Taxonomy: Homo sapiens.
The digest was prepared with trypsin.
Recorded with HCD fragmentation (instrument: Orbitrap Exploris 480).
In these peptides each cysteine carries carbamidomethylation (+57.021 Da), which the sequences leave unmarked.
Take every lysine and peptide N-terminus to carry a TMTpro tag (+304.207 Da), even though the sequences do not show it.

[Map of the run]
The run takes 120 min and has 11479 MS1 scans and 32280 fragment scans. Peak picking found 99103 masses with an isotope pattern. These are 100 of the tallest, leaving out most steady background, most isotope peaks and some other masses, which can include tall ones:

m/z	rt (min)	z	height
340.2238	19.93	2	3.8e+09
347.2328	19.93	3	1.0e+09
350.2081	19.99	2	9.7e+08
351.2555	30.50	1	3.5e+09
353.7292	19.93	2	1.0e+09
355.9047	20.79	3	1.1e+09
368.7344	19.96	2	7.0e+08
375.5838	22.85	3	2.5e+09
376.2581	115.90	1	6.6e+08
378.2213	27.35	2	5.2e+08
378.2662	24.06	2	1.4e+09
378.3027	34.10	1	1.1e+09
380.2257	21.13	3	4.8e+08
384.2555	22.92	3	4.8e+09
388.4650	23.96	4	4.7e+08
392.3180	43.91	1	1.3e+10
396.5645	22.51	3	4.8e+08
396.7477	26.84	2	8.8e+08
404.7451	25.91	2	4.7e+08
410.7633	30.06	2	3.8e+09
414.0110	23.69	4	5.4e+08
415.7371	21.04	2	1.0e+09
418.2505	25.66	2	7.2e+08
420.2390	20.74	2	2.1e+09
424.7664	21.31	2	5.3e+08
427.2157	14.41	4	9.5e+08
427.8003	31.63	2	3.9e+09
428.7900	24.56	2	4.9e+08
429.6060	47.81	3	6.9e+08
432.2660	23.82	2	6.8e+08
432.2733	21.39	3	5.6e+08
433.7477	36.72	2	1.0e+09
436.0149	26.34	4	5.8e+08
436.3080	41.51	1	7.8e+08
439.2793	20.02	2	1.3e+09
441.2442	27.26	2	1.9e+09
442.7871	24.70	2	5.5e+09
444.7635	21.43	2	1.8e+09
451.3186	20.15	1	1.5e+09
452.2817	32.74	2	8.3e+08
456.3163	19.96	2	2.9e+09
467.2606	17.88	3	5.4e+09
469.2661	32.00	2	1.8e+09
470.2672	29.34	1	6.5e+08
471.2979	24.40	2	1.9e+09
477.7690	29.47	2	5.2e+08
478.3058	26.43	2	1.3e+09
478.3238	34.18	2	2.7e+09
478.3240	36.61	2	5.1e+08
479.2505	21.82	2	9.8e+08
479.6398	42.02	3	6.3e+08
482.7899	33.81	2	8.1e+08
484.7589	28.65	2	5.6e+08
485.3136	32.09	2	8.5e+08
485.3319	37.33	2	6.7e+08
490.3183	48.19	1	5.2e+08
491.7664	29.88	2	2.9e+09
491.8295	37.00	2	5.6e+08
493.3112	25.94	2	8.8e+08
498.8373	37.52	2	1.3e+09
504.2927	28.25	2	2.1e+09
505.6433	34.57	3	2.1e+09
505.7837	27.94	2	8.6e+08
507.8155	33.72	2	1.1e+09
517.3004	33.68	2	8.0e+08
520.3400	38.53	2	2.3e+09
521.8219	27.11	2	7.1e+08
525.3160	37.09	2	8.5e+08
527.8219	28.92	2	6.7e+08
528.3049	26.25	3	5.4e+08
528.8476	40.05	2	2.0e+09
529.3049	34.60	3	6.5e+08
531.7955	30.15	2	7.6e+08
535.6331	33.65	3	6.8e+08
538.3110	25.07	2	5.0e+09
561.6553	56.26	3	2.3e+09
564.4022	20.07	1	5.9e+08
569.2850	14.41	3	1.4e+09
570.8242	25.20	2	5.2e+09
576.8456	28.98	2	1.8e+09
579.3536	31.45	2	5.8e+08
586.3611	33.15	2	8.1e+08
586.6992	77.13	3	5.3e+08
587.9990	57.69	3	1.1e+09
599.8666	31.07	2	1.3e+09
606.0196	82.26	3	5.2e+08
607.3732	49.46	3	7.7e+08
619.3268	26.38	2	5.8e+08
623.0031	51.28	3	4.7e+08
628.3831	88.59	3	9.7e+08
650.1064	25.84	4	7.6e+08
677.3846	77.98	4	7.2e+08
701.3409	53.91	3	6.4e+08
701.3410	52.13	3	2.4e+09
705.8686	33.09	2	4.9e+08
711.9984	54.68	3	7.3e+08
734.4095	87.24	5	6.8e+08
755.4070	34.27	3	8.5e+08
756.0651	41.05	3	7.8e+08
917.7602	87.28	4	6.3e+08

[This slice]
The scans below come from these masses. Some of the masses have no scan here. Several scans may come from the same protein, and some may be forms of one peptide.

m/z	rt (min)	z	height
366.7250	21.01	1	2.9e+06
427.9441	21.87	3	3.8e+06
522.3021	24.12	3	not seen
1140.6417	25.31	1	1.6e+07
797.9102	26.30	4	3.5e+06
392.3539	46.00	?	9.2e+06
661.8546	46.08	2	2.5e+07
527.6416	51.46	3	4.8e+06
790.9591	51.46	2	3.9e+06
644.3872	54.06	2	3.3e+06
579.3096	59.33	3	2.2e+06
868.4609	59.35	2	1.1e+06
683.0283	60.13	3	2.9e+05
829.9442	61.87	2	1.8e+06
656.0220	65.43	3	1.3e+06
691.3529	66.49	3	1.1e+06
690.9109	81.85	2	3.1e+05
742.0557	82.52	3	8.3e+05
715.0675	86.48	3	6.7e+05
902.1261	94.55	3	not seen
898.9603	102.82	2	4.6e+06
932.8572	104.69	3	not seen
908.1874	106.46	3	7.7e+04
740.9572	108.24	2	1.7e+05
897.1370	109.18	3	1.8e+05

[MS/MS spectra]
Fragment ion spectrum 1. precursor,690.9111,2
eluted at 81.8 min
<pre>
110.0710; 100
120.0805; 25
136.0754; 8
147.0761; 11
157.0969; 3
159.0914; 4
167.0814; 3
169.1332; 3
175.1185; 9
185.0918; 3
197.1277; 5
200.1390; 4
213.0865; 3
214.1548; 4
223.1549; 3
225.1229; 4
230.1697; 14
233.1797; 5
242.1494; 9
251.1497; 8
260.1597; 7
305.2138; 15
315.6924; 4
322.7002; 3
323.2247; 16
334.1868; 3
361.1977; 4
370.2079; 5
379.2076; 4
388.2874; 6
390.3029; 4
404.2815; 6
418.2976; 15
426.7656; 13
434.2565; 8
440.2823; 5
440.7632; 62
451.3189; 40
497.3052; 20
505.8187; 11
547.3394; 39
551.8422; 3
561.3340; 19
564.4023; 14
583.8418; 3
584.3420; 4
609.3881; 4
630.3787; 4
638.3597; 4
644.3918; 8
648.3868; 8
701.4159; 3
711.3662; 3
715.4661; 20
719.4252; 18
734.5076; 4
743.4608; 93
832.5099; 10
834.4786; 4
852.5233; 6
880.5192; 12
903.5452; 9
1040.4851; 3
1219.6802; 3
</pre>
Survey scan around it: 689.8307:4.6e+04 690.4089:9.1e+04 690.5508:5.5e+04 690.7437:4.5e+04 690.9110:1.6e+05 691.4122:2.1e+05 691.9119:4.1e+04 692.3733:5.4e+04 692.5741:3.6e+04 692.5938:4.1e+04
Peak assignments:
147.0761  y1 +Q
260.1597  y2 +L
638.3597  y5 +HLQ
834.4786  y7 +PV
418.2976  b1 +L
547.3394  b2 +E
644.3918  b3 +P
743.4608  b4 +V
880.5192  b5 +H
440.7632  b5²⁺
497.3052  b6²⁺ +L
561.3340  b7²⁺ +Q
242.1494  y2-H2O
370.2079  y3-H2O
390.3029  a1
715.4661  a4
852.5233  a5
169.1332  int PV-CO
197.1277  int PV
223.1549  int HL-CO
251.1497  int HL
334.1868  int PVH
379.2076  int HLQ
110.0710  imm. H
305.2138  whole tag
Match: LEPVHLQLQ (99%)
Protein: N-acetylmuramoyl-L-alanine amidase (PGLYRP2, Q96PD5)

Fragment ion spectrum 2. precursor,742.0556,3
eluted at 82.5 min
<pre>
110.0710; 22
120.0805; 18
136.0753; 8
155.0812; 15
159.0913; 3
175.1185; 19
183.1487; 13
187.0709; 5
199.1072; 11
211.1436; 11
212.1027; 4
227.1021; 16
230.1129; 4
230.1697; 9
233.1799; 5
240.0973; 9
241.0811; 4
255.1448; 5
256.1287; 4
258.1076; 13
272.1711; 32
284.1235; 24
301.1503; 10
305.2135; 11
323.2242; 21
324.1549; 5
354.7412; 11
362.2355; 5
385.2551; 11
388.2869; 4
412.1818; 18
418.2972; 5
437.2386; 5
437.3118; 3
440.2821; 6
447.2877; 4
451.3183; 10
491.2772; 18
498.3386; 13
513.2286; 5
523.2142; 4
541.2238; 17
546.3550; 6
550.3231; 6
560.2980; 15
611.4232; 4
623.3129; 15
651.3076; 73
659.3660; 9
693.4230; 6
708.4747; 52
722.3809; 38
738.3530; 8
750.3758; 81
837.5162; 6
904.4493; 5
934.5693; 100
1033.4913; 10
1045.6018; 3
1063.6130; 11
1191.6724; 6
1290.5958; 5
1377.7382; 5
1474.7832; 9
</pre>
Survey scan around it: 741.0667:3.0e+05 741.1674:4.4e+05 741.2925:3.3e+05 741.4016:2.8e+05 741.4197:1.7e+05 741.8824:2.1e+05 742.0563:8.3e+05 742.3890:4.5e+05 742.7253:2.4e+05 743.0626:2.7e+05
Peak assignments:
175.1185  y1 +R
272.1711  y2 +P
385.2551  y3 +I
498.3386  y4 +L
611.4232  y5 +I
708.4747  y6 +P
354.7412  y6²⁺
837.5162  y7 +E
934.5693  y8 +P
1063.6130  y9 +E
1191.6724  y10 +Q
1377.7382  y12 +GE
1474.7832  y13 +P
362.2355  b1 +G
491.2772  b2 +E
651.3076  b3 +C
750.3758  b4 +V
904.4493  b6 +PG
1033.4913  b7 +E
1290.5958  b9 +QE
255.1448  y2-NH3
1045.6018  y9-H2O
623.3129  a3
722.3809  a4
155.0812  int PG
183.1487  int PI-CO
187.0709  int GE
199.1072  int EP-CO
211.1436  int PI
227.1021  int EP
230.1129  int EQ-CO
240.0973  int EQ-H2O
258.1076  int EQ
284.1235  int PGE
324.1549  int PEP
412.1818  int PGEQ
437.2386  int PEPI
437.3118  int PILI
541.2238  int PGEQE
550.3231  int PEPIL
305.2135  whole tag
Match: GECVPGEQEPEPILIPR (99%)
Protein: Protein AMBP (AMBP, P02760)

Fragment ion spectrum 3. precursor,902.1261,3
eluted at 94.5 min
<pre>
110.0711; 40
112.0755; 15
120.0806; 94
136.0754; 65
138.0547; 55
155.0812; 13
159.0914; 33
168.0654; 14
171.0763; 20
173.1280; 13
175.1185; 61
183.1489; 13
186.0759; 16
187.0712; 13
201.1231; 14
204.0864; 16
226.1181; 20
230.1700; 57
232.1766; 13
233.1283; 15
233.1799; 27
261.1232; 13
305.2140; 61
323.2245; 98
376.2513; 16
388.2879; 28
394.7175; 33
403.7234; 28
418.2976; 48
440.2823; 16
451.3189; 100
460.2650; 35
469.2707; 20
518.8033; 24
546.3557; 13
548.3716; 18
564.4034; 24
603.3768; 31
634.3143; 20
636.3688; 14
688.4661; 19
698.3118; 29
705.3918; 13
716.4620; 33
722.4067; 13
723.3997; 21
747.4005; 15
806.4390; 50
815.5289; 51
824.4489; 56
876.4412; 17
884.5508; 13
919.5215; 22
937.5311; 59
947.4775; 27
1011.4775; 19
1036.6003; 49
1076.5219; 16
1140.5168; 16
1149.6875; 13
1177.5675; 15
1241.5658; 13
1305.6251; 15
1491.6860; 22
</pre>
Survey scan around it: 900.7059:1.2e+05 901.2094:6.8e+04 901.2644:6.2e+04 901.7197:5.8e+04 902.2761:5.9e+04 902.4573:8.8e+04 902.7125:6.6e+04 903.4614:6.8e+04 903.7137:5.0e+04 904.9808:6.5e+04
Peak assignments:
175.1185  y1 +R
698.3118  y6
1011.4775  y9 +AEI
1140.5168  y10 +E
1241.5658  y11 +T
636.3688  b3 +MTV
723.3997  b4 +S
824.4489  b5 +T
937.5311  b6 +L
1036.6003  b7 +V
1149.6875  b8 +L
634.3143  y6-CH4SO
747.4005  y7-CH4SO
876.4412  y8-CH4SO
947.4775  y9-CH4SO
1076.5219  y10-CH4SO
1177.5675  y11-CH4SO
1305.6251  y13-CH4SO
1491.6860  y15-CH4SO
705.3918  b4-H2O
806.4390  b5-H2O
919.5215  b6-H2O
305.2140  whole tag
Match: MTVSTLVLGEGATEAEISM[Oxidation]TSTR (99%)
Protein: Protein AMBP (AMBP, P02760)

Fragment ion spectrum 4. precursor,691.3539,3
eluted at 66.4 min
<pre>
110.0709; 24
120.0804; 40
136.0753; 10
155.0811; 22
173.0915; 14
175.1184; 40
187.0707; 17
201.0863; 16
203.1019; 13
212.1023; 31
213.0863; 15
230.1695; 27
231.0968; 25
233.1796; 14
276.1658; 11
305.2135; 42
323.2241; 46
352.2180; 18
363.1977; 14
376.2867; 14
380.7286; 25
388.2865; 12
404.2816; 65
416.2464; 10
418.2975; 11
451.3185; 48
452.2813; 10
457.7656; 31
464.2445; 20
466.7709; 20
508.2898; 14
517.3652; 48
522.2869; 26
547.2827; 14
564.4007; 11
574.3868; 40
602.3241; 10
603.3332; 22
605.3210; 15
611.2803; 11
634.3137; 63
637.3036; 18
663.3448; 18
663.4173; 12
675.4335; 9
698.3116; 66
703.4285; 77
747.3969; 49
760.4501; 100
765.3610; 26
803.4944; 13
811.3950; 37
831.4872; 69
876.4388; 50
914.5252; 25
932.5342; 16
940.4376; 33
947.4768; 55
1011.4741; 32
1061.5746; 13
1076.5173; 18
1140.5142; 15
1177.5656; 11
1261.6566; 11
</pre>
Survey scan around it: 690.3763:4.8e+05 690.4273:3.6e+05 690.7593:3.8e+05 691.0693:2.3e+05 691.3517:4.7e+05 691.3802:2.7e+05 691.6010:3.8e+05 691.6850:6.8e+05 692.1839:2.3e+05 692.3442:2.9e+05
Against scan 3, this peptide measures about 632.32 Da lighter. The peaks in common include scan 3's y1, y6, y9 and y10. Moved by the same mass: that scan's b7 to 404.2816 (b1 here), b8 to 517.3652 (b2 here).
Peak assignments:
175.1184  y1 +R
276.1658  y2 +T
363.1977  y3 +S
464.2445  y4 +T
611.2803  y5 +M[Oxidation]
698.3116  y6 +S
811.3950  y7 +I
940.4376  y8 +E
1011.4741  y9 +A
1140.5142  y10 +E
404.2816  b1 +V
517.3652  b2 +L
574.3868  b3 +G
703.4285  b4 +E
760.4501  b5 +G
831.4872  b6 +A
932.5342  b7 +T
1061.5746  b8 +E
1261.6566  b10 +AE
547.2827  y5-CH4SO
634.3137  y6-CH4SO
747.3969  y7-CH4SO
876.4388  y8-CH4SO
947.4768  y9-CH4SO
1076.5173  y10-CH4SO
1177.5656  y11-CH4SO
914.5252  b7-H2O
376.2867  a1
675.4335  a4
803.4944  a6
155.0811  int AT-H2O
173.0915  int AT
187.0707  int GE
201.0863  int EA
203.1019  int TE-CO
213.0863  int TE-H2O
231.0968  int TE
305.2135  whole tag
Match: VLGEGATEAEISM[Oxidation]TSTR (99%)
Protein: Protein AMBP (AMBP, P02760)

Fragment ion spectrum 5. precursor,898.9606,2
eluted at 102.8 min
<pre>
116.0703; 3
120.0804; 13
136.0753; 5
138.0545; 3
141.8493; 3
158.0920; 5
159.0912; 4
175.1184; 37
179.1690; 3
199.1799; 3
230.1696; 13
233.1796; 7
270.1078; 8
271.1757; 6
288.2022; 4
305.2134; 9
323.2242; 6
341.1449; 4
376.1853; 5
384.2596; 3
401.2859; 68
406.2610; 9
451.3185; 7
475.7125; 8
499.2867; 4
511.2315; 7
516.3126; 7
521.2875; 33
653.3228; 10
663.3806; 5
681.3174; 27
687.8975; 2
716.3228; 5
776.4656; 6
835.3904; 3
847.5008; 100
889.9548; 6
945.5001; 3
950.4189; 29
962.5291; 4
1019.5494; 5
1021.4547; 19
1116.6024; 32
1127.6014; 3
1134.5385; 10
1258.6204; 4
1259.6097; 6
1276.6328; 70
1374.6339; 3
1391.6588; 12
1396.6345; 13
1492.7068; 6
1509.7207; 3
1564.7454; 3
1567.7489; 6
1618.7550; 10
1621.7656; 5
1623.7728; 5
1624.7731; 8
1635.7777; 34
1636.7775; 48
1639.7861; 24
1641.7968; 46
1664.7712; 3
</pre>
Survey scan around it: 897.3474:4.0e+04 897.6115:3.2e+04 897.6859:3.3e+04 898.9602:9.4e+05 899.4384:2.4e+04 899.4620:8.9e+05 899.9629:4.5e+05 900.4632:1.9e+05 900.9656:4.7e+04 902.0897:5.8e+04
Peak assignments:
175.1184  y1 +R
288.2022  y2 +L
401.2859  y3 +L
516.3126  y4 +D
663.3806  y5 +F
776.4656  y6 +L
847.5008  y7 +A
962.5291  y8 +D
1019.5494  y9 +G
1116.6024  y10 +P
1276.6328  y11 +C
1391.6588  y12 +D
406.2610  b1 +T
521.2875  b2 +D
681.3174  b3 +C
835.3904  b5 +PG
950.4189  b6 +D
1021.4547  b7 +A
1134.5385  b8 +L
1396.6345  b10 +FD
1509.7207  b11 +L
158.0920  y1-NH3
271.1757  y2-NH3
384.2596  y3-NH3
499.2867  y4-NH3
945.5001  y8-NH3
1258.6204  y11-H2O
1259.6097  y11-NH3
1374.6339  y12-NH3
653.3228  a3
889.9548  precursor-H2O²⁺
270.1078  int PGD
341.1449  int PGDA
376.1853  int LFD
120.0804  imm. F
305.2134  whole tag
Match: TDCPGDALFDLLR (99%)
Protein: N-acetylmuramoyl-L-alanine amidase (PGLYRP2, Q96PD5)

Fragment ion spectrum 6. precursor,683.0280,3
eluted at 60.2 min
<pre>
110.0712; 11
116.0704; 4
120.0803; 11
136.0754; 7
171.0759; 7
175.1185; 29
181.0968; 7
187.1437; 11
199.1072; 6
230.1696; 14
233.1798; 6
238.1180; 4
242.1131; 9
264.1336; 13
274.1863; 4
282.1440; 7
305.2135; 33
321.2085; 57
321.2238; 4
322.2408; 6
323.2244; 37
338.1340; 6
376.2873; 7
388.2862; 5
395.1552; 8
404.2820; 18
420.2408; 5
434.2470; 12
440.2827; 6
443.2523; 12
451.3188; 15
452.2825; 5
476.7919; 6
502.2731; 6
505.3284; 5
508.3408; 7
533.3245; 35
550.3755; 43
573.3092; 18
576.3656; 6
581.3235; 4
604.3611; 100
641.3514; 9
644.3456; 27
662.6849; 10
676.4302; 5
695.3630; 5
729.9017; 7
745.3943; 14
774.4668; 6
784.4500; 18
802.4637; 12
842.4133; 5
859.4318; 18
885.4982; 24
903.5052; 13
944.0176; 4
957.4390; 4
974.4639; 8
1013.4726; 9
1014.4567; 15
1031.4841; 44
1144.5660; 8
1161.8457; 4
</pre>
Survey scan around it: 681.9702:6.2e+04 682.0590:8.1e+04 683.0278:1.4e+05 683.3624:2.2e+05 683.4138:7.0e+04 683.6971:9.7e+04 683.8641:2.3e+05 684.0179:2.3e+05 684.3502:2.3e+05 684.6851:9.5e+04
Peak assignments:
175.1185  y1 +R
274.1863  y2 +V
502.2731  y4 +NN
573.3092  y5 +A
644.3456  y6 +A
745.3943  y7 +T
859.4318  y8 +N
974.4639  y9 +D
1031.4841  y10 +G
1144.5660  y11 +L
404.2820  b1 +V
533.3245  b2 +E
604.3611  b3 +A
802.4637  b5 +PT
903.5052  b6 +T
842.4133  y8-NH3
957.4390  y9-NH3
1013.4726  y10-H2O
1014.4567  y10-NH3
784.4500  b5-H2O
885.4982  b6-H2O
376.2873  a1
505.3284  a2
576.3656  a3
774.4668  a5
181.0968  int PT-H2O
199.1072  int PT
305.2135  whole tag
Match: VEAPTTLGDNTAANNVR (99%)
Protein: Vitelline membrane outer layer protein 1 homolog (VMO1, Q7Z5L0)

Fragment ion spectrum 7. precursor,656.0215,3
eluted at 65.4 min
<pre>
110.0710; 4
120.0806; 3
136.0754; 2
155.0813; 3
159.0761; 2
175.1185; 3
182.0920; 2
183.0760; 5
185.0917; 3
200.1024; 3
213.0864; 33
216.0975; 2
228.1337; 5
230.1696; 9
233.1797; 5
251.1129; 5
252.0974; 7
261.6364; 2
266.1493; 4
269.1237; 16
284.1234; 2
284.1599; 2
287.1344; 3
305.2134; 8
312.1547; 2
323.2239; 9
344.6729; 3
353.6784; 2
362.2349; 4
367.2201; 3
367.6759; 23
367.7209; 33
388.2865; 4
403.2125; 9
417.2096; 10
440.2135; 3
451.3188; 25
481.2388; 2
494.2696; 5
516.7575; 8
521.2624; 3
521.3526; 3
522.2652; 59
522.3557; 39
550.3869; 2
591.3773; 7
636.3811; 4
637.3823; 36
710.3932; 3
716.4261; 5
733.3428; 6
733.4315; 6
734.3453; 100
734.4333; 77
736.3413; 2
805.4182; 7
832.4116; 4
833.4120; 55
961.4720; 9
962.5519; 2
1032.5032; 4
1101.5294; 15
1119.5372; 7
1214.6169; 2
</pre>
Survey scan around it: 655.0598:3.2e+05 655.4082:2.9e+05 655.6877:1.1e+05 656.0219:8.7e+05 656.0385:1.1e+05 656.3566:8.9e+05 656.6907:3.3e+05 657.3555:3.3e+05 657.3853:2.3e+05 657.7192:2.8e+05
Peak assignments:
451.3188  y1 +K
522.3557  y2 +A
637.3823  y3 +D
734.4333  y4 +P
367.7209  y4²⁺
362.2349  b1 +G
522.2652  b2 +C
734.3453  b4 +PD
833.4120  b5 +V
961.4720  b6 +Q
1032.5032  b7 +A
1119.5372  b8 +S
716.4261  y4-H2O
1101.5294  b8-H2O
1214.6169  b9-H2O
494.2696  a2
805.4182  a5
159.0761  int AS
185.0917  int PD-CO
200.1024  int QA
213.0864  int PD
228.1337  int VQ
269.1237  int QAS-H2O
284.1234  int PDA
287.1344  int QAS
312.1547  int PDV
440.2135  int PDVQ
305.2134  whole tag
Match: GCPDVQASLPDAK (99%)
Protein: N-acetylmuramoyl-L-alanine amidase (PGLYRP2, Q96PD5)

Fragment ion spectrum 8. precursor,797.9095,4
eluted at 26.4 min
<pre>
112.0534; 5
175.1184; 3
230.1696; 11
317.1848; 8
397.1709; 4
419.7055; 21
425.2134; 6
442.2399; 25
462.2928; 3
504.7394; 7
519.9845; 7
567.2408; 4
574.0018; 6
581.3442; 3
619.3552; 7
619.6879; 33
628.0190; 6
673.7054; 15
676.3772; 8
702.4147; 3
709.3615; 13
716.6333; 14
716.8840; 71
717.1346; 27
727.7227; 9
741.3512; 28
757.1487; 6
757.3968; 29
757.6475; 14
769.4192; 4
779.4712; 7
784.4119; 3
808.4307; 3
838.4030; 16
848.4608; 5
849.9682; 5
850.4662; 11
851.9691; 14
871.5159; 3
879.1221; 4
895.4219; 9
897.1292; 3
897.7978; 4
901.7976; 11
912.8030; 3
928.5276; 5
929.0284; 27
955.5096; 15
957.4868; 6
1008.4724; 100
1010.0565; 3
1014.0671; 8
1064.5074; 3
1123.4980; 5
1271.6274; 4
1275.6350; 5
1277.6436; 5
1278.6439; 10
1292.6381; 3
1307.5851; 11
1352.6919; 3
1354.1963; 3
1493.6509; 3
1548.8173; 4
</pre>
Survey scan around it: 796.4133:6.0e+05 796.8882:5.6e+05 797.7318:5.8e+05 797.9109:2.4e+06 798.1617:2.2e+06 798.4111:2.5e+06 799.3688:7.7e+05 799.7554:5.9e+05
Peak assignments:
175.1184  y1 +R
741.3512  y7
838.4030  y8 +P
419.7055  y8²⁺
895.4219  y9 +G
Match: GETGPHGYKGMVGAIGATGPPGEEGPR as its M+1 isotope (60%) / other (40%)
Protein: Collagen alpha-2(IX) chain (COL9A2, Q14055), if the peptide is right

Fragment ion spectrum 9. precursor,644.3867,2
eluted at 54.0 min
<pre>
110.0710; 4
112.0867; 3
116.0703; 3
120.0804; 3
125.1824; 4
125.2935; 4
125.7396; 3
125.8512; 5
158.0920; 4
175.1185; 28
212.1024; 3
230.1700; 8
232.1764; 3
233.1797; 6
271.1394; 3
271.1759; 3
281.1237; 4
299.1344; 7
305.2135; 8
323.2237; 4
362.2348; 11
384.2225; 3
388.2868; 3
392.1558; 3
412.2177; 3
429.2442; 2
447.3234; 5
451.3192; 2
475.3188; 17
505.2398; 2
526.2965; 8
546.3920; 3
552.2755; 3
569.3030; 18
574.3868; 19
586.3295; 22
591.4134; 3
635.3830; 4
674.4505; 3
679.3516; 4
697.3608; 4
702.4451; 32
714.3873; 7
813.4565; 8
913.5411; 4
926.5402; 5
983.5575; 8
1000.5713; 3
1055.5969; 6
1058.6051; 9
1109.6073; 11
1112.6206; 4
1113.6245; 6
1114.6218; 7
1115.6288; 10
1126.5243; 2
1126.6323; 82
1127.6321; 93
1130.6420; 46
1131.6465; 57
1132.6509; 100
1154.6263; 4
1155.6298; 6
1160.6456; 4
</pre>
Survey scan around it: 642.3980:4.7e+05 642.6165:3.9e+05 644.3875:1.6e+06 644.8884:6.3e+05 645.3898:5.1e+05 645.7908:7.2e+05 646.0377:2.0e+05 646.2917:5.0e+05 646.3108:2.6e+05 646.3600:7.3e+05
Peak assignments:
175.1185  y1 +R
586.3295  y6
714.3873  y7 +Q
813.4565  y8 +V
926.5402  y9 +L
362.2348  b1 +G
475.3188  b2 +L
574.3868  b3 +V
702.4451  b4 +Q
913.5411  b7 +PGG
1000.5713  b8 +S
158.0920  y1-NH3
271.1759  y2-NH3
569.3030  y6-NH3
697.3608  y7-NH3
447.3234  a2
546.3920  a3
674.4505  a4
635.3830  precursor-H2O²⁺
212.1024  int PGG
299.1344  int PGGS
412.2177  int PGGSL
112.0867  imm. R-NH3
305.2135  whole tag
Match: GLVQPGGSLR (99%)
Protein: Immunoglobulin heavy variable 3-7 (IGHV3-7, P01780) (or a close relative)

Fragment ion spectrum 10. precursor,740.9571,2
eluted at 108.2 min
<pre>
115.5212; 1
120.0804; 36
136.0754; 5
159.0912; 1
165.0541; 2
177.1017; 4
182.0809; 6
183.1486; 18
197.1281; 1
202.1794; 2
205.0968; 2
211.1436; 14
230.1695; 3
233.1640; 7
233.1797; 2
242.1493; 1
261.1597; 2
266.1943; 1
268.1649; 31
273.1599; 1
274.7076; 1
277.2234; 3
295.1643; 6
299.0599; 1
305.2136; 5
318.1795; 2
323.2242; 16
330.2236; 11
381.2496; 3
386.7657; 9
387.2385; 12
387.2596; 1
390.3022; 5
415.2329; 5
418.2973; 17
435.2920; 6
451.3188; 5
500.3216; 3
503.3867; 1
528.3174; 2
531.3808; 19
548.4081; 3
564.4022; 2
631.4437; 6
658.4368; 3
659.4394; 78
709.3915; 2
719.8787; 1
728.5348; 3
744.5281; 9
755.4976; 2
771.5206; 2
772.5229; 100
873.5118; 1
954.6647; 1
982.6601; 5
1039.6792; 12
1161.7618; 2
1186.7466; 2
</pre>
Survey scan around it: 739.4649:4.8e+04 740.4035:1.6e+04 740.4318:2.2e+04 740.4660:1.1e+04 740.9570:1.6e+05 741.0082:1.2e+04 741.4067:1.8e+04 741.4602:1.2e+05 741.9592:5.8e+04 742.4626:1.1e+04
Peak assignments:
182.0809  y1 +Y
295.1643  y2 +L
709.3915  y6
418.2973  b1 +L
531.3808  b2 +L
659.4394  b3 +Q
772.5229  b4 +L
982.6601  b6 +PL
1039.6792  b7 +G
1186.7466  b8 +F
755.4976  b4-NH3
390.3022  a1
503.3867  a2
631.4437  a3
744.5281  a4
954.6647  a6
177.1017  int GF-CO
183.1486  int LP-CO
205.0968  int GF
211.1436  int LP
233.1640  int FL-CO
242.1493  int LQ
261.1597  int FL
268.1649  int PLG
318.1795  int LGF
381.2496  int LPLG
415.2329  int PLGF
528.3174  int PLGFL
120.0804  imm. F
136.0754  imm. Y
305.2136  whole tag
Match: LLQLPLGFLY (99%)
Protein: N-acetylmuramoyl-L-alanine amidase (PGLYRP2, Q96PD5)

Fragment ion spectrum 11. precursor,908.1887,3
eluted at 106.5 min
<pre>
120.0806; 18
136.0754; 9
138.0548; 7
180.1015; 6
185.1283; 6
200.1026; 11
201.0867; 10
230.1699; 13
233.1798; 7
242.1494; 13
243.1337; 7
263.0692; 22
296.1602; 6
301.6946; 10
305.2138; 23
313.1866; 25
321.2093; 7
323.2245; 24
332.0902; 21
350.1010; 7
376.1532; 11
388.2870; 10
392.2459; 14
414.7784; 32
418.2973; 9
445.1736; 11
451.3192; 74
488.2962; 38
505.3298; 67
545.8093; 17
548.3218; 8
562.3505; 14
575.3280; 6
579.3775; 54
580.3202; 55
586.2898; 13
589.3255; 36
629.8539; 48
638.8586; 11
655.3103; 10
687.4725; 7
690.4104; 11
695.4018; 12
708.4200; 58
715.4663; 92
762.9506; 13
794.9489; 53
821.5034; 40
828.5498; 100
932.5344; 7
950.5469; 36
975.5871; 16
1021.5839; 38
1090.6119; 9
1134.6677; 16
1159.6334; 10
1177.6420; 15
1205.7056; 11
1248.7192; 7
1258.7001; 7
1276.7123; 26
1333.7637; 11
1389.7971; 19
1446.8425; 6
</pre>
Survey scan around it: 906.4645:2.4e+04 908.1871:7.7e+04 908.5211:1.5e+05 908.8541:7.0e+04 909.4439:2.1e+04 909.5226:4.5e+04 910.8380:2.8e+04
Peak assignments:
451.3192  y1 +K
579.3775  y2 +Q
708.4200  y3 +E
821.5034  y4 +L
950.5469  y5 +E
1021.5839  y6 +A
1134.6677  y7 +L
1205.7056  y8 +A
1333.7637  y9 +Q
1446.8425  y10 +I
392.2459  b1 +S
505.3298  b2 +L
715.4663  b4 +PL
828.5498  b5 +L
975.5871  b6 +M[Oxidation]
1090.6119  b7 +D
1177.6420  b8 +S
1276.7123  b9 +V
1389.7971  b10 +I
562.3505  y2-NH3
690.4104  y3-H2O
932.5344  y5-H2O
1159.6334  b8-H2O
1258.7001  b9-H2O
687.4725  a4
1248.7192  a9
185.1283  int AL
200.1026  int QA
201.0867  int AE
242.1494  int IQ
243.1337  int EL
263.0692  int M[Oxidation]D
313.1866  int IQA
332.0902  int M[Oxidation]DS-H2O
350.1010  int M[Oxidation]DS
376.1532  int LM[Oxidation]D
586.2898  int PLLM[Oxidation]D
305.2138  whole tag
Match: SLPLLM[Oxidation]DSVIQALAELEQK (99%)
Protein: N-acetylmuramoyl-L-alanine amidase (PGLYRP2, Q96PD5)

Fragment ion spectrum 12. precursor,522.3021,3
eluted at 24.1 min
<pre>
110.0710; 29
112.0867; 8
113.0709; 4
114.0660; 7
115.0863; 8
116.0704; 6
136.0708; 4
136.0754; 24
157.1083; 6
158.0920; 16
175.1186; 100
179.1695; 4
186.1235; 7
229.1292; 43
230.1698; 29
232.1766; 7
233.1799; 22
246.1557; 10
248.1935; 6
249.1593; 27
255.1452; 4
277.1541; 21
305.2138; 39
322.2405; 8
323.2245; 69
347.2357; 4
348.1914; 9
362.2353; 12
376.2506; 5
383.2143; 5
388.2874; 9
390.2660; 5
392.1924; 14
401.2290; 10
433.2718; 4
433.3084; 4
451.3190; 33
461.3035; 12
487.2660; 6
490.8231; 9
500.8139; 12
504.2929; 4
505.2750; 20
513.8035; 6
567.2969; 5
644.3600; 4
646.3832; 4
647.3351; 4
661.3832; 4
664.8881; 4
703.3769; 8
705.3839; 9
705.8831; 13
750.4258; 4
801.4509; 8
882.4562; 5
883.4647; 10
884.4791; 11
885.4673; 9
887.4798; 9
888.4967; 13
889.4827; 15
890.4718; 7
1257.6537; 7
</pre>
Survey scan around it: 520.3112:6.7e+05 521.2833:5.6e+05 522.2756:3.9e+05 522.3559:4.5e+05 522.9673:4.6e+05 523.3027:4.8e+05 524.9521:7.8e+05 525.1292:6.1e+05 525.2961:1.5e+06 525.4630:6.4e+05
Peak assignments: -
Match: unidentified

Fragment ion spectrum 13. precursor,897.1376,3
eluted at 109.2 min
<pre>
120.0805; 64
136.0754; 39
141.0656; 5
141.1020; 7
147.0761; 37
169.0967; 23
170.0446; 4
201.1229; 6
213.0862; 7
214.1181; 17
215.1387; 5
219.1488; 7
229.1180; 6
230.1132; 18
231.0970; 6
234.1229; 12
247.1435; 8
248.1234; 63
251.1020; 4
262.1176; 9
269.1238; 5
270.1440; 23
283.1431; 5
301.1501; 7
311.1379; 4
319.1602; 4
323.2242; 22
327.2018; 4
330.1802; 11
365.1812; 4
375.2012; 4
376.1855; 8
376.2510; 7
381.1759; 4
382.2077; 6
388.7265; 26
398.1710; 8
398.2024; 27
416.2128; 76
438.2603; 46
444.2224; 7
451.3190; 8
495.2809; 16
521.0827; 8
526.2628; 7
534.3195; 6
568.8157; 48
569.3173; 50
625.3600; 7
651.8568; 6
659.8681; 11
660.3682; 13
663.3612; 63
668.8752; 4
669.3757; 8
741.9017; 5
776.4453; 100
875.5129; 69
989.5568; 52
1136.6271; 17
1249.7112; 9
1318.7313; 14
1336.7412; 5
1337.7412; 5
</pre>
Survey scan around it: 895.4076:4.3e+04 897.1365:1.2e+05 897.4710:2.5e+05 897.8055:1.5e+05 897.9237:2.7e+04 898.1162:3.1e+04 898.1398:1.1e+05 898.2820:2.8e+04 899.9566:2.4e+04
Peak assignments:
147.0761  y1 +Q
248.1234  y2 +T
319.1602  y3 +A
416.2128  y4 +P
376.2510  b1 +A
534.3195  b3 +GT
663.3612  b4 +E
776.4453  b5 +L
875.5129  b6 +V
989.5568  b7 +N
1136.6271  b8 +F
1249.7112  b9 +L
1336.7412  b10 +S
230.1132  y2-H2O
231.0970  y2-NH3
301.1501  y3-H2O
398.2024  y4-H2O
526.2628  y5-H2O
1318.7313  b10-H2O
141.1020  int PA-CO
169.0967  int PA
201.1229  int LS
214.1181  int VN
219.1488  int FV-CO
229.1180  int VE
234.1229  int NF-CO
247.1435  int FV
251.1020  int SY
262.1176  int NF
270.1440  int PAT
283.1431  int YF-CO
311.1379  int YF
327.2018  int LVN
375.2012  int NFL
376.1855  int FVE
398.1710  int SYF
120.0805  imm. F
136.0754  imm. Y
1337.7412  b10 iso1
Match: AGTELVNFLSYFVELGTQPATQ (99%)
Protein: Apolipoprotein A-II (APOA2, P02652)

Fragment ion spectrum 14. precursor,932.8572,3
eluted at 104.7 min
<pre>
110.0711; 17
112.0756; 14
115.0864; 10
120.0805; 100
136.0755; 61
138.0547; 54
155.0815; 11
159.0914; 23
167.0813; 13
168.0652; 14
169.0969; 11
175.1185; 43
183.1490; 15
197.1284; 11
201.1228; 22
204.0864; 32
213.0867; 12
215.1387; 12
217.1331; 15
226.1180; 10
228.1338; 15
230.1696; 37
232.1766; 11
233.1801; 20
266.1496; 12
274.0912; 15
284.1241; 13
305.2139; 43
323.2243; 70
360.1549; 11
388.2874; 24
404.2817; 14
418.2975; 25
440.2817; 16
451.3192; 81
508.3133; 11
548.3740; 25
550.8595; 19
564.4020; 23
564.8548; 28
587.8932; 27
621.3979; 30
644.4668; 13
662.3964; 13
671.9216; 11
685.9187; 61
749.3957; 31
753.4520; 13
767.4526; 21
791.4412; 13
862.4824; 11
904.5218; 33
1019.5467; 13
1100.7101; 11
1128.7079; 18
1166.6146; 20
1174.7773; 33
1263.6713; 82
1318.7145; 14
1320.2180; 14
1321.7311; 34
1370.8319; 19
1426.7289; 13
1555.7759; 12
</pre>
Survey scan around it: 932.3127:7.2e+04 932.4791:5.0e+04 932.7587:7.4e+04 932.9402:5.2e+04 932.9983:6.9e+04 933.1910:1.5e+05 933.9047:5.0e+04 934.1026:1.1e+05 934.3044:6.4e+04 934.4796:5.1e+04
Peak assignments:
175.1185  y1 +R
662.3964  y5
791.4412  y6 +E
904.5218  y7 +L
1019.5467  y8 +D
1166.6146  y9 +F
1263.6713  y10 +P
1426.7289  y11 +Y
1555.7759  y12 +E
404.2817  b1 +V
508.3133  b7²⁺
1128.7079  b8 +I
564.8548  b8²⁺
621.3979  b9²⁺ +I
1370.8319  b10 +E
685.9187  b10²⁺
767.4526  b11²⁺ +Y
1100.7101  a8
360.1549  int PFD
120.0805  imm. F
136.0755  imm. Y
305.2139  whole tag
Match: VRVPTTGIIEYPFDLENIIFR (99%)
Protein: Guanine nucleotide-binding protein subunit alpha-11 (GNA11, P29992) (or a close relative)

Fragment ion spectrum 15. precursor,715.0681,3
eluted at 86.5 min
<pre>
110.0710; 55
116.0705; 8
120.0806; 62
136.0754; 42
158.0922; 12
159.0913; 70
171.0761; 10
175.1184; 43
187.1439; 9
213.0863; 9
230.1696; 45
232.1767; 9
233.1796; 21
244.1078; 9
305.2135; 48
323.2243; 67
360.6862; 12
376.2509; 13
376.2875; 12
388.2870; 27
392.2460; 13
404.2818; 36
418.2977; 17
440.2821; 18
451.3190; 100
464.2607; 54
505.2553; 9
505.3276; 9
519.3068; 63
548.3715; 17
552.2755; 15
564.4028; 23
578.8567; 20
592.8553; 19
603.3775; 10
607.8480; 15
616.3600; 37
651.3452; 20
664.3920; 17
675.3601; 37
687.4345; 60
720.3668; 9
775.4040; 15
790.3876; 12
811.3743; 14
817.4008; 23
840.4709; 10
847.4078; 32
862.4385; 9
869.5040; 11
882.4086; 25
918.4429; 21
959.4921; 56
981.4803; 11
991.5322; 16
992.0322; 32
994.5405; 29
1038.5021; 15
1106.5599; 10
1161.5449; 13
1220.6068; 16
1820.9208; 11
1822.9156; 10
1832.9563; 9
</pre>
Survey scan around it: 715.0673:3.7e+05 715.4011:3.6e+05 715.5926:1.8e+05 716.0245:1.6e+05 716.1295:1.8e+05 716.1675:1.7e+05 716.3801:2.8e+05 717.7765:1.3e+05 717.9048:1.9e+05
Peak assignments:
175.1184  y1 +R
464.2607  y4 +AAF
775.4040  y7 +PVD
862.4385  y8 +S
959.4921  y9 +P
1106.5599  y10 +F
1220.6068  y11 +N
592.8553  b4²⁺
840.4709  b9²⁺
158.0922  y1-NH3
120.0806  imm. F
159.0913  imm. W
305.2135  whole tag
Match: WKNFPSPVDAAFR (99%)
Protein: Hemopexin (HPX, P02790)

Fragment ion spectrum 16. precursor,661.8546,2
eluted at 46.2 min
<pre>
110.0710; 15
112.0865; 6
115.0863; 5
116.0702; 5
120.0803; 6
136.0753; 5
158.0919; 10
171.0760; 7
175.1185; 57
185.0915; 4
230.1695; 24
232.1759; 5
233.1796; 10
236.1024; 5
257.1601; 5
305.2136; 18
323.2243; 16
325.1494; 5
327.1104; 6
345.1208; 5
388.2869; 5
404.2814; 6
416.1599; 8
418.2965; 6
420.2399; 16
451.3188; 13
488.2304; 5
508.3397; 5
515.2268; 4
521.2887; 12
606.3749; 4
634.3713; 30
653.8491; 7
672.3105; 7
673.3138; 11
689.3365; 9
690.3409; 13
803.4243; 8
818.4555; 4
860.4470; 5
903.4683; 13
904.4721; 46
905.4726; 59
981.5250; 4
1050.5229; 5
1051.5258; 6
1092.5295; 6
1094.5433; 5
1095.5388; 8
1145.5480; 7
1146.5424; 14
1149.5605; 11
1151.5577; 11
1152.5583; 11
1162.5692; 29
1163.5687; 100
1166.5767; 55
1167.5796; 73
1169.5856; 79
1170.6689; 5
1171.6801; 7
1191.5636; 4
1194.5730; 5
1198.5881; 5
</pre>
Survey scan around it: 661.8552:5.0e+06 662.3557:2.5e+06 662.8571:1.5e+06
Peak assignments:
175.1185  y1 +R
689.3365  y6
903.4683  y8 +TL
420.2399  b1 +D
521.2887  b2 +T
634.3713  b3 +L
818.4555  b5 +PS
158.0919  y1-NH3
257.1601  y2-NH3
488.2304  y4-NH3
672.3105  y6-NH3
606.3749  a3
112.0865  imm. R-NH3
305.2136  whole tag
Match: DTLPSCAVR (98%)
Protein: N-acetylmuramoyl-L-alanine amidase (PGLYRP2, Q96PD5)

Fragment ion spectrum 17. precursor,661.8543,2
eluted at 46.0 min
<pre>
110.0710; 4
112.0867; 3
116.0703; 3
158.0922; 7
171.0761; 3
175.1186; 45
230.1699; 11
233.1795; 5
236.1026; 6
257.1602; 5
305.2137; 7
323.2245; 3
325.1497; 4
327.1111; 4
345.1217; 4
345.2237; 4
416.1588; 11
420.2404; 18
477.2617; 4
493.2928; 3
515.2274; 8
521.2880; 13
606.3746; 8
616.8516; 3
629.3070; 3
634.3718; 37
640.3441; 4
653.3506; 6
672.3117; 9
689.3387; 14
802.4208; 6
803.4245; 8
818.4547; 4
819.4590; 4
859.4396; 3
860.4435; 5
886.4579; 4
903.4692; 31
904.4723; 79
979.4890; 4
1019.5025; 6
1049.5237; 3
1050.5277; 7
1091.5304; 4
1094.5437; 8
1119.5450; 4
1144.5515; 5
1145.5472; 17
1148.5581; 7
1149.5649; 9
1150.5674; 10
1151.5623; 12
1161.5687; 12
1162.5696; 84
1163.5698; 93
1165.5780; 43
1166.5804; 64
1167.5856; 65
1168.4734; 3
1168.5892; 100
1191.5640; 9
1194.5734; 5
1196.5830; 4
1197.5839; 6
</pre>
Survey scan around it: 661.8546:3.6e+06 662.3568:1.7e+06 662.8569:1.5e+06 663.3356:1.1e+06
The same precursor as scan 16 and at about the same time. The peaks in common include scan 16's b1, b2, b3, b5, y1, y6 and y8.
Peak assignments:
175.1186  y1 +R
345.2237  y3 +AV
689.3387  y6 +PSC
802.4208  y7 +L
903.4692  y8 +T
420.2404  b1 +D
521.2880  b2 +T
634.3718  b3 +L
818.4547  b5 +PS
1049.5237  b7 +CA
158.0922  y1-NH3
257.1602  y2-NH3
672.3117  y6-NH3
493.2928  a2
606.3746  a3
327.1111  int PSC-H2O
345.1217  int PSC
416.1588  int PSCA
515.2274  int PSCAV
112.0867  imm. R-NH3
305.2137  whole tag
819.4590  b5 iso1
Match: DTLPSCAVR (99%)
Protein: N-acetylmuramoyl-L-alanine amidase (PGLYRP2, Q96PD5)

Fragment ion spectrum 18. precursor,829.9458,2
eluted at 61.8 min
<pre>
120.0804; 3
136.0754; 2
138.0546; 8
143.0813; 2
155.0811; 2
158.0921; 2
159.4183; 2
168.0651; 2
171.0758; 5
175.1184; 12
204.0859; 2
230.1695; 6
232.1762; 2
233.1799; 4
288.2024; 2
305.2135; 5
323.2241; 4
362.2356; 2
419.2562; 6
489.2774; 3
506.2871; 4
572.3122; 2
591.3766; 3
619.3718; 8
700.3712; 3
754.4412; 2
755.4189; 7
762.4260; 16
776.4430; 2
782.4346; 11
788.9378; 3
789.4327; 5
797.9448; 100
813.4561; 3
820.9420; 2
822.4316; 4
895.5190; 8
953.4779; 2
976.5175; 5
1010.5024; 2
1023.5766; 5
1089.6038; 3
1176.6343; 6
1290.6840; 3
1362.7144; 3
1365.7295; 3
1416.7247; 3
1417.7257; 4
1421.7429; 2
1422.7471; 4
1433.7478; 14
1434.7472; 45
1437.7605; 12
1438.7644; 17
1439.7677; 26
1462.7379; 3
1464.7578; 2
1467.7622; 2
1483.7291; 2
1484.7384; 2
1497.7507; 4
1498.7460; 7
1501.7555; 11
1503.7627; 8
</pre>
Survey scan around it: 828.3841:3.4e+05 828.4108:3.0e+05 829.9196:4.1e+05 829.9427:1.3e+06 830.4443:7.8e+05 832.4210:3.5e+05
Peak assignments:
175.1184  y1 +R
288.2024  y2 +L
489.2774  y4 +NS
419.2562  b1 +N
506.2871  b2 +S
619.3718  b3 +L
782.4346  b4 +Y
895.5190  b5 +L
1023.5766  b6 +Q
158.0921  y1-NH3
572.3122  y5-CH4SO
700.3712  y6-CH4SO
813.4561  y7-CH4SO
976.5175  y8-CH4SO
1089.6038  y9-CH4SO
1176.6343  y10-CH4SO
591.3766  a3
754.4412  a4
797.9448  precursor-CH4SO²⁺
820.9420  precursor-H2O²⁺
136.0754  imm. Y
305.2135  whole tag
Match: NSLYLQM[Oxidation]NSLR (75%) / NTVYLQM[Oxidation]NSLR (15%)
Protein: Immunoglobulin heavy variable 3-7 (IGHV3-7, P01780) (or a close relative), if the peptide is right

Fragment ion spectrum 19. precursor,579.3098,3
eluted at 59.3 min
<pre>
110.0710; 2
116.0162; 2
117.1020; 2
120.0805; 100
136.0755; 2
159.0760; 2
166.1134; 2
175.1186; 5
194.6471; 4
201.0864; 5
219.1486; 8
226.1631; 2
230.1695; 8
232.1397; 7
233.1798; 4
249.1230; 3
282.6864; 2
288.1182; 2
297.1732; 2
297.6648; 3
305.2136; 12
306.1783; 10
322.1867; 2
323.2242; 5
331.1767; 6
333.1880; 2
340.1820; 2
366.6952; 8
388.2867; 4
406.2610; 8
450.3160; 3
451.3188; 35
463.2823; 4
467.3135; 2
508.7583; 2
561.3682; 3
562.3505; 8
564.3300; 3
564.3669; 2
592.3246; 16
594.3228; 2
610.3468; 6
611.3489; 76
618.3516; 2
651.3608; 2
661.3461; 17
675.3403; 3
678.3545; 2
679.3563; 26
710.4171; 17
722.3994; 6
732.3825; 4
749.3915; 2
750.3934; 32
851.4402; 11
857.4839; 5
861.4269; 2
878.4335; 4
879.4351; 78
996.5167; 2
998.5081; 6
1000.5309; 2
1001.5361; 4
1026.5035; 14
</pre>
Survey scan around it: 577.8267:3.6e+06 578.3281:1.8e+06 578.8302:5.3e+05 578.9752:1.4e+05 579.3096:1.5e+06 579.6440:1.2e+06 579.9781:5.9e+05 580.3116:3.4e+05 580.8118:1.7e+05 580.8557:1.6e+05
Peak assignments:
451.3188  y1 +K
226.1631  y1²⁺
611.3489  y2 +C
306.1783  y2²⁺
710.4171  y3 +V
857.4839  y4 +F
406.2610  b1 +T
463.2823  b2 +G
592.3246  b3 +E
679.3563  b4 +S
750.3934  b5 +A
879.4351  b6 +E
1026.5035  b7 +F
594.3228  y2-NH3
297.6648  y2-NH3²⁺
661.3461  b4-H2O
732.3825  b5-H2O
861.4269  b6-H2O
564.3300  a3
651.3608  a4
722.3994  a5
851.4402  a6
998.5081  a7
159.0760  int SA
201.0864  int AE
288.1182  int ESA
120.0805  imm. F
305.2136  whole tag
Match: TGESAEFVCK (99%)
Protein: Complement factor H-related protein 1 (CFHR1, Q03591)

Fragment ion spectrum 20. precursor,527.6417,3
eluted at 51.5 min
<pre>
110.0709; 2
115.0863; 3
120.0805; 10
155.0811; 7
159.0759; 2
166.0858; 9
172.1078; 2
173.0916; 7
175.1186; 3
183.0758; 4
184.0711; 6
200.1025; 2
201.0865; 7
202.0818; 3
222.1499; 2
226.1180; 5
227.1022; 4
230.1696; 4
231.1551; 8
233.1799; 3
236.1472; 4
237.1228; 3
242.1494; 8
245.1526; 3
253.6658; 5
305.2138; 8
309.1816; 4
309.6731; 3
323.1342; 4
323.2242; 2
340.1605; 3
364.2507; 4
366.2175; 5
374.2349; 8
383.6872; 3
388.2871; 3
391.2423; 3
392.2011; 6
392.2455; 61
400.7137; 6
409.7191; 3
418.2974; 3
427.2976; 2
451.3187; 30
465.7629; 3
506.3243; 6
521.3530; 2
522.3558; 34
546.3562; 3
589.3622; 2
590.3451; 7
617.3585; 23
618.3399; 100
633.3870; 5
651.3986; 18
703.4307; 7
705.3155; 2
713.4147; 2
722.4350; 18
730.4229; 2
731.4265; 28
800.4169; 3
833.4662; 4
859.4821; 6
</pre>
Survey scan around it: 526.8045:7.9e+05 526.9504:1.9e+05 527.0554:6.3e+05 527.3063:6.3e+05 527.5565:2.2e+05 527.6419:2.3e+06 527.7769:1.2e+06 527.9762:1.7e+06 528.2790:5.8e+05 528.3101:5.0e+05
Peak assignments:
451.3187  y1 +K
522.3558  y2 +A
651.3986  y3 +E
722.4350  y4 +A
392.2455  b1 +S
618.3399  b3 +PE
731.4265  b4 +L
859.4821  b5 +Q
633.3870  y3-H2O
833.4662  y5-NH3
713.4147  b4-H2O
364.2507  a1
590.3451  a3
703.4307  a4
172.1078  int QA-CO
173.0916  int AE-CO
183.0758  int AE-H2O
200.1025  int QA
201.0865  int AE
227.1022  int PE
242.1494  int LQ
305.2138  whole tag
Match: SPELQAEAK (99%)
Protein: Apolipoprotein A-II (APOA2, P02652)

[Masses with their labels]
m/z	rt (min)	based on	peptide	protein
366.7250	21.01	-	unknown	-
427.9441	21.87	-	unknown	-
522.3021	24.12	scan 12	unknown	-
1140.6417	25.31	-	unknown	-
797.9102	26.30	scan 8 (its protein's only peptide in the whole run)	GETGPHGYKGMVGAIGATGPPGEEGPR as its M+1 isotope (uncertain)	COL9A2, if the peptide is right (rests on one peptide)
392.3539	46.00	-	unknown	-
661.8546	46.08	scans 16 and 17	DTLPSCAVR	PGLYRP2
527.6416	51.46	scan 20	SPELQAEAK	APOA2
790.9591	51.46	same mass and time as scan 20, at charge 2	SPELQAEAK	APOA2
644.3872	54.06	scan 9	GLVQPGGSLR	IGHV3-7 (or a close relative)
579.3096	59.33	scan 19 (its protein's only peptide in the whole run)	TGESAEFVCK	CFHR1 (rests on one peptide)
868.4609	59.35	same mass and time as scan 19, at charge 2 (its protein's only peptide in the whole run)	TGESAEFVCK	CFHR1 (rests on one peptide)
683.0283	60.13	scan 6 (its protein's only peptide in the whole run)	VEAPTTLGDNTAANNVR	VMO1 (rests on one peptide)
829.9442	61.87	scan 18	NSLYLQM[Oxidation]NSLR (uncertain)	IGHV3-7 (or a close relative), if the peptide is right
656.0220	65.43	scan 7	GCPDVQASLPDAK	PGLYRP2
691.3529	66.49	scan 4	VLGEGATEAEISM[Oxidation]TSTR	AMBP
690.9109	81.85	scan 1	LEPVHLQLQ	PGLYRP2
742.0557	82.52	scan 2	GECVPGEQEPEPILIPR	AMBP
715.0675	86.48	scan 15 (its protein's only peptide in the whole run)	WKNFPSPVDAAFR	HPX (rests on one peptide)
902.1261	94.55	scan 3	MTVSTLVLGEGATEAEISM[Oxidation]TSTR	AMBP
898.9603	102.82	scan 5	TDCPGDALFDLLR	PGLYRP2
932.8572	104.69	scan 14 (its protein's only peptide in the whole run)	VRVPTTGIIEYPFDLENIIFR	GNA11 (or a close relative) (rests on one peptide)
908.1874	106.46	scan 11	SLPLLM[Oxidation]DSVIQALAELEQK	PGLYRP2
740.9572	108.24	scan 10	LLQLPLGFLY	PGLYRP2
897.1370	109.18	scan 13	AGTELVNFLSYFVELGTQPATQ	APOA2

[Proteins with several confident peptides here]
- Scans 1, 5, 7, 10, 11, 16 and 17: 6 peptides of N-acetylmuramoyl-L-alanine amidase (PGLYRP2, Q96PD5). These scans cover residues 22-40, 195-207, 346-354, 399-408, 501-509 and 528-540 of its 576 residues.
- Scans 2, 3 and 4: 3 peptides of Protein AMBP (AMBP, P02760). These scans cover residues 63-85 and 186-202 of its 352 residues.
- Scans 13 and 20: 2 peptides of Apolipoprotein A-II (APOA2, P02652). These scans cover residues 54-62 and 79-100 of its 100 residues.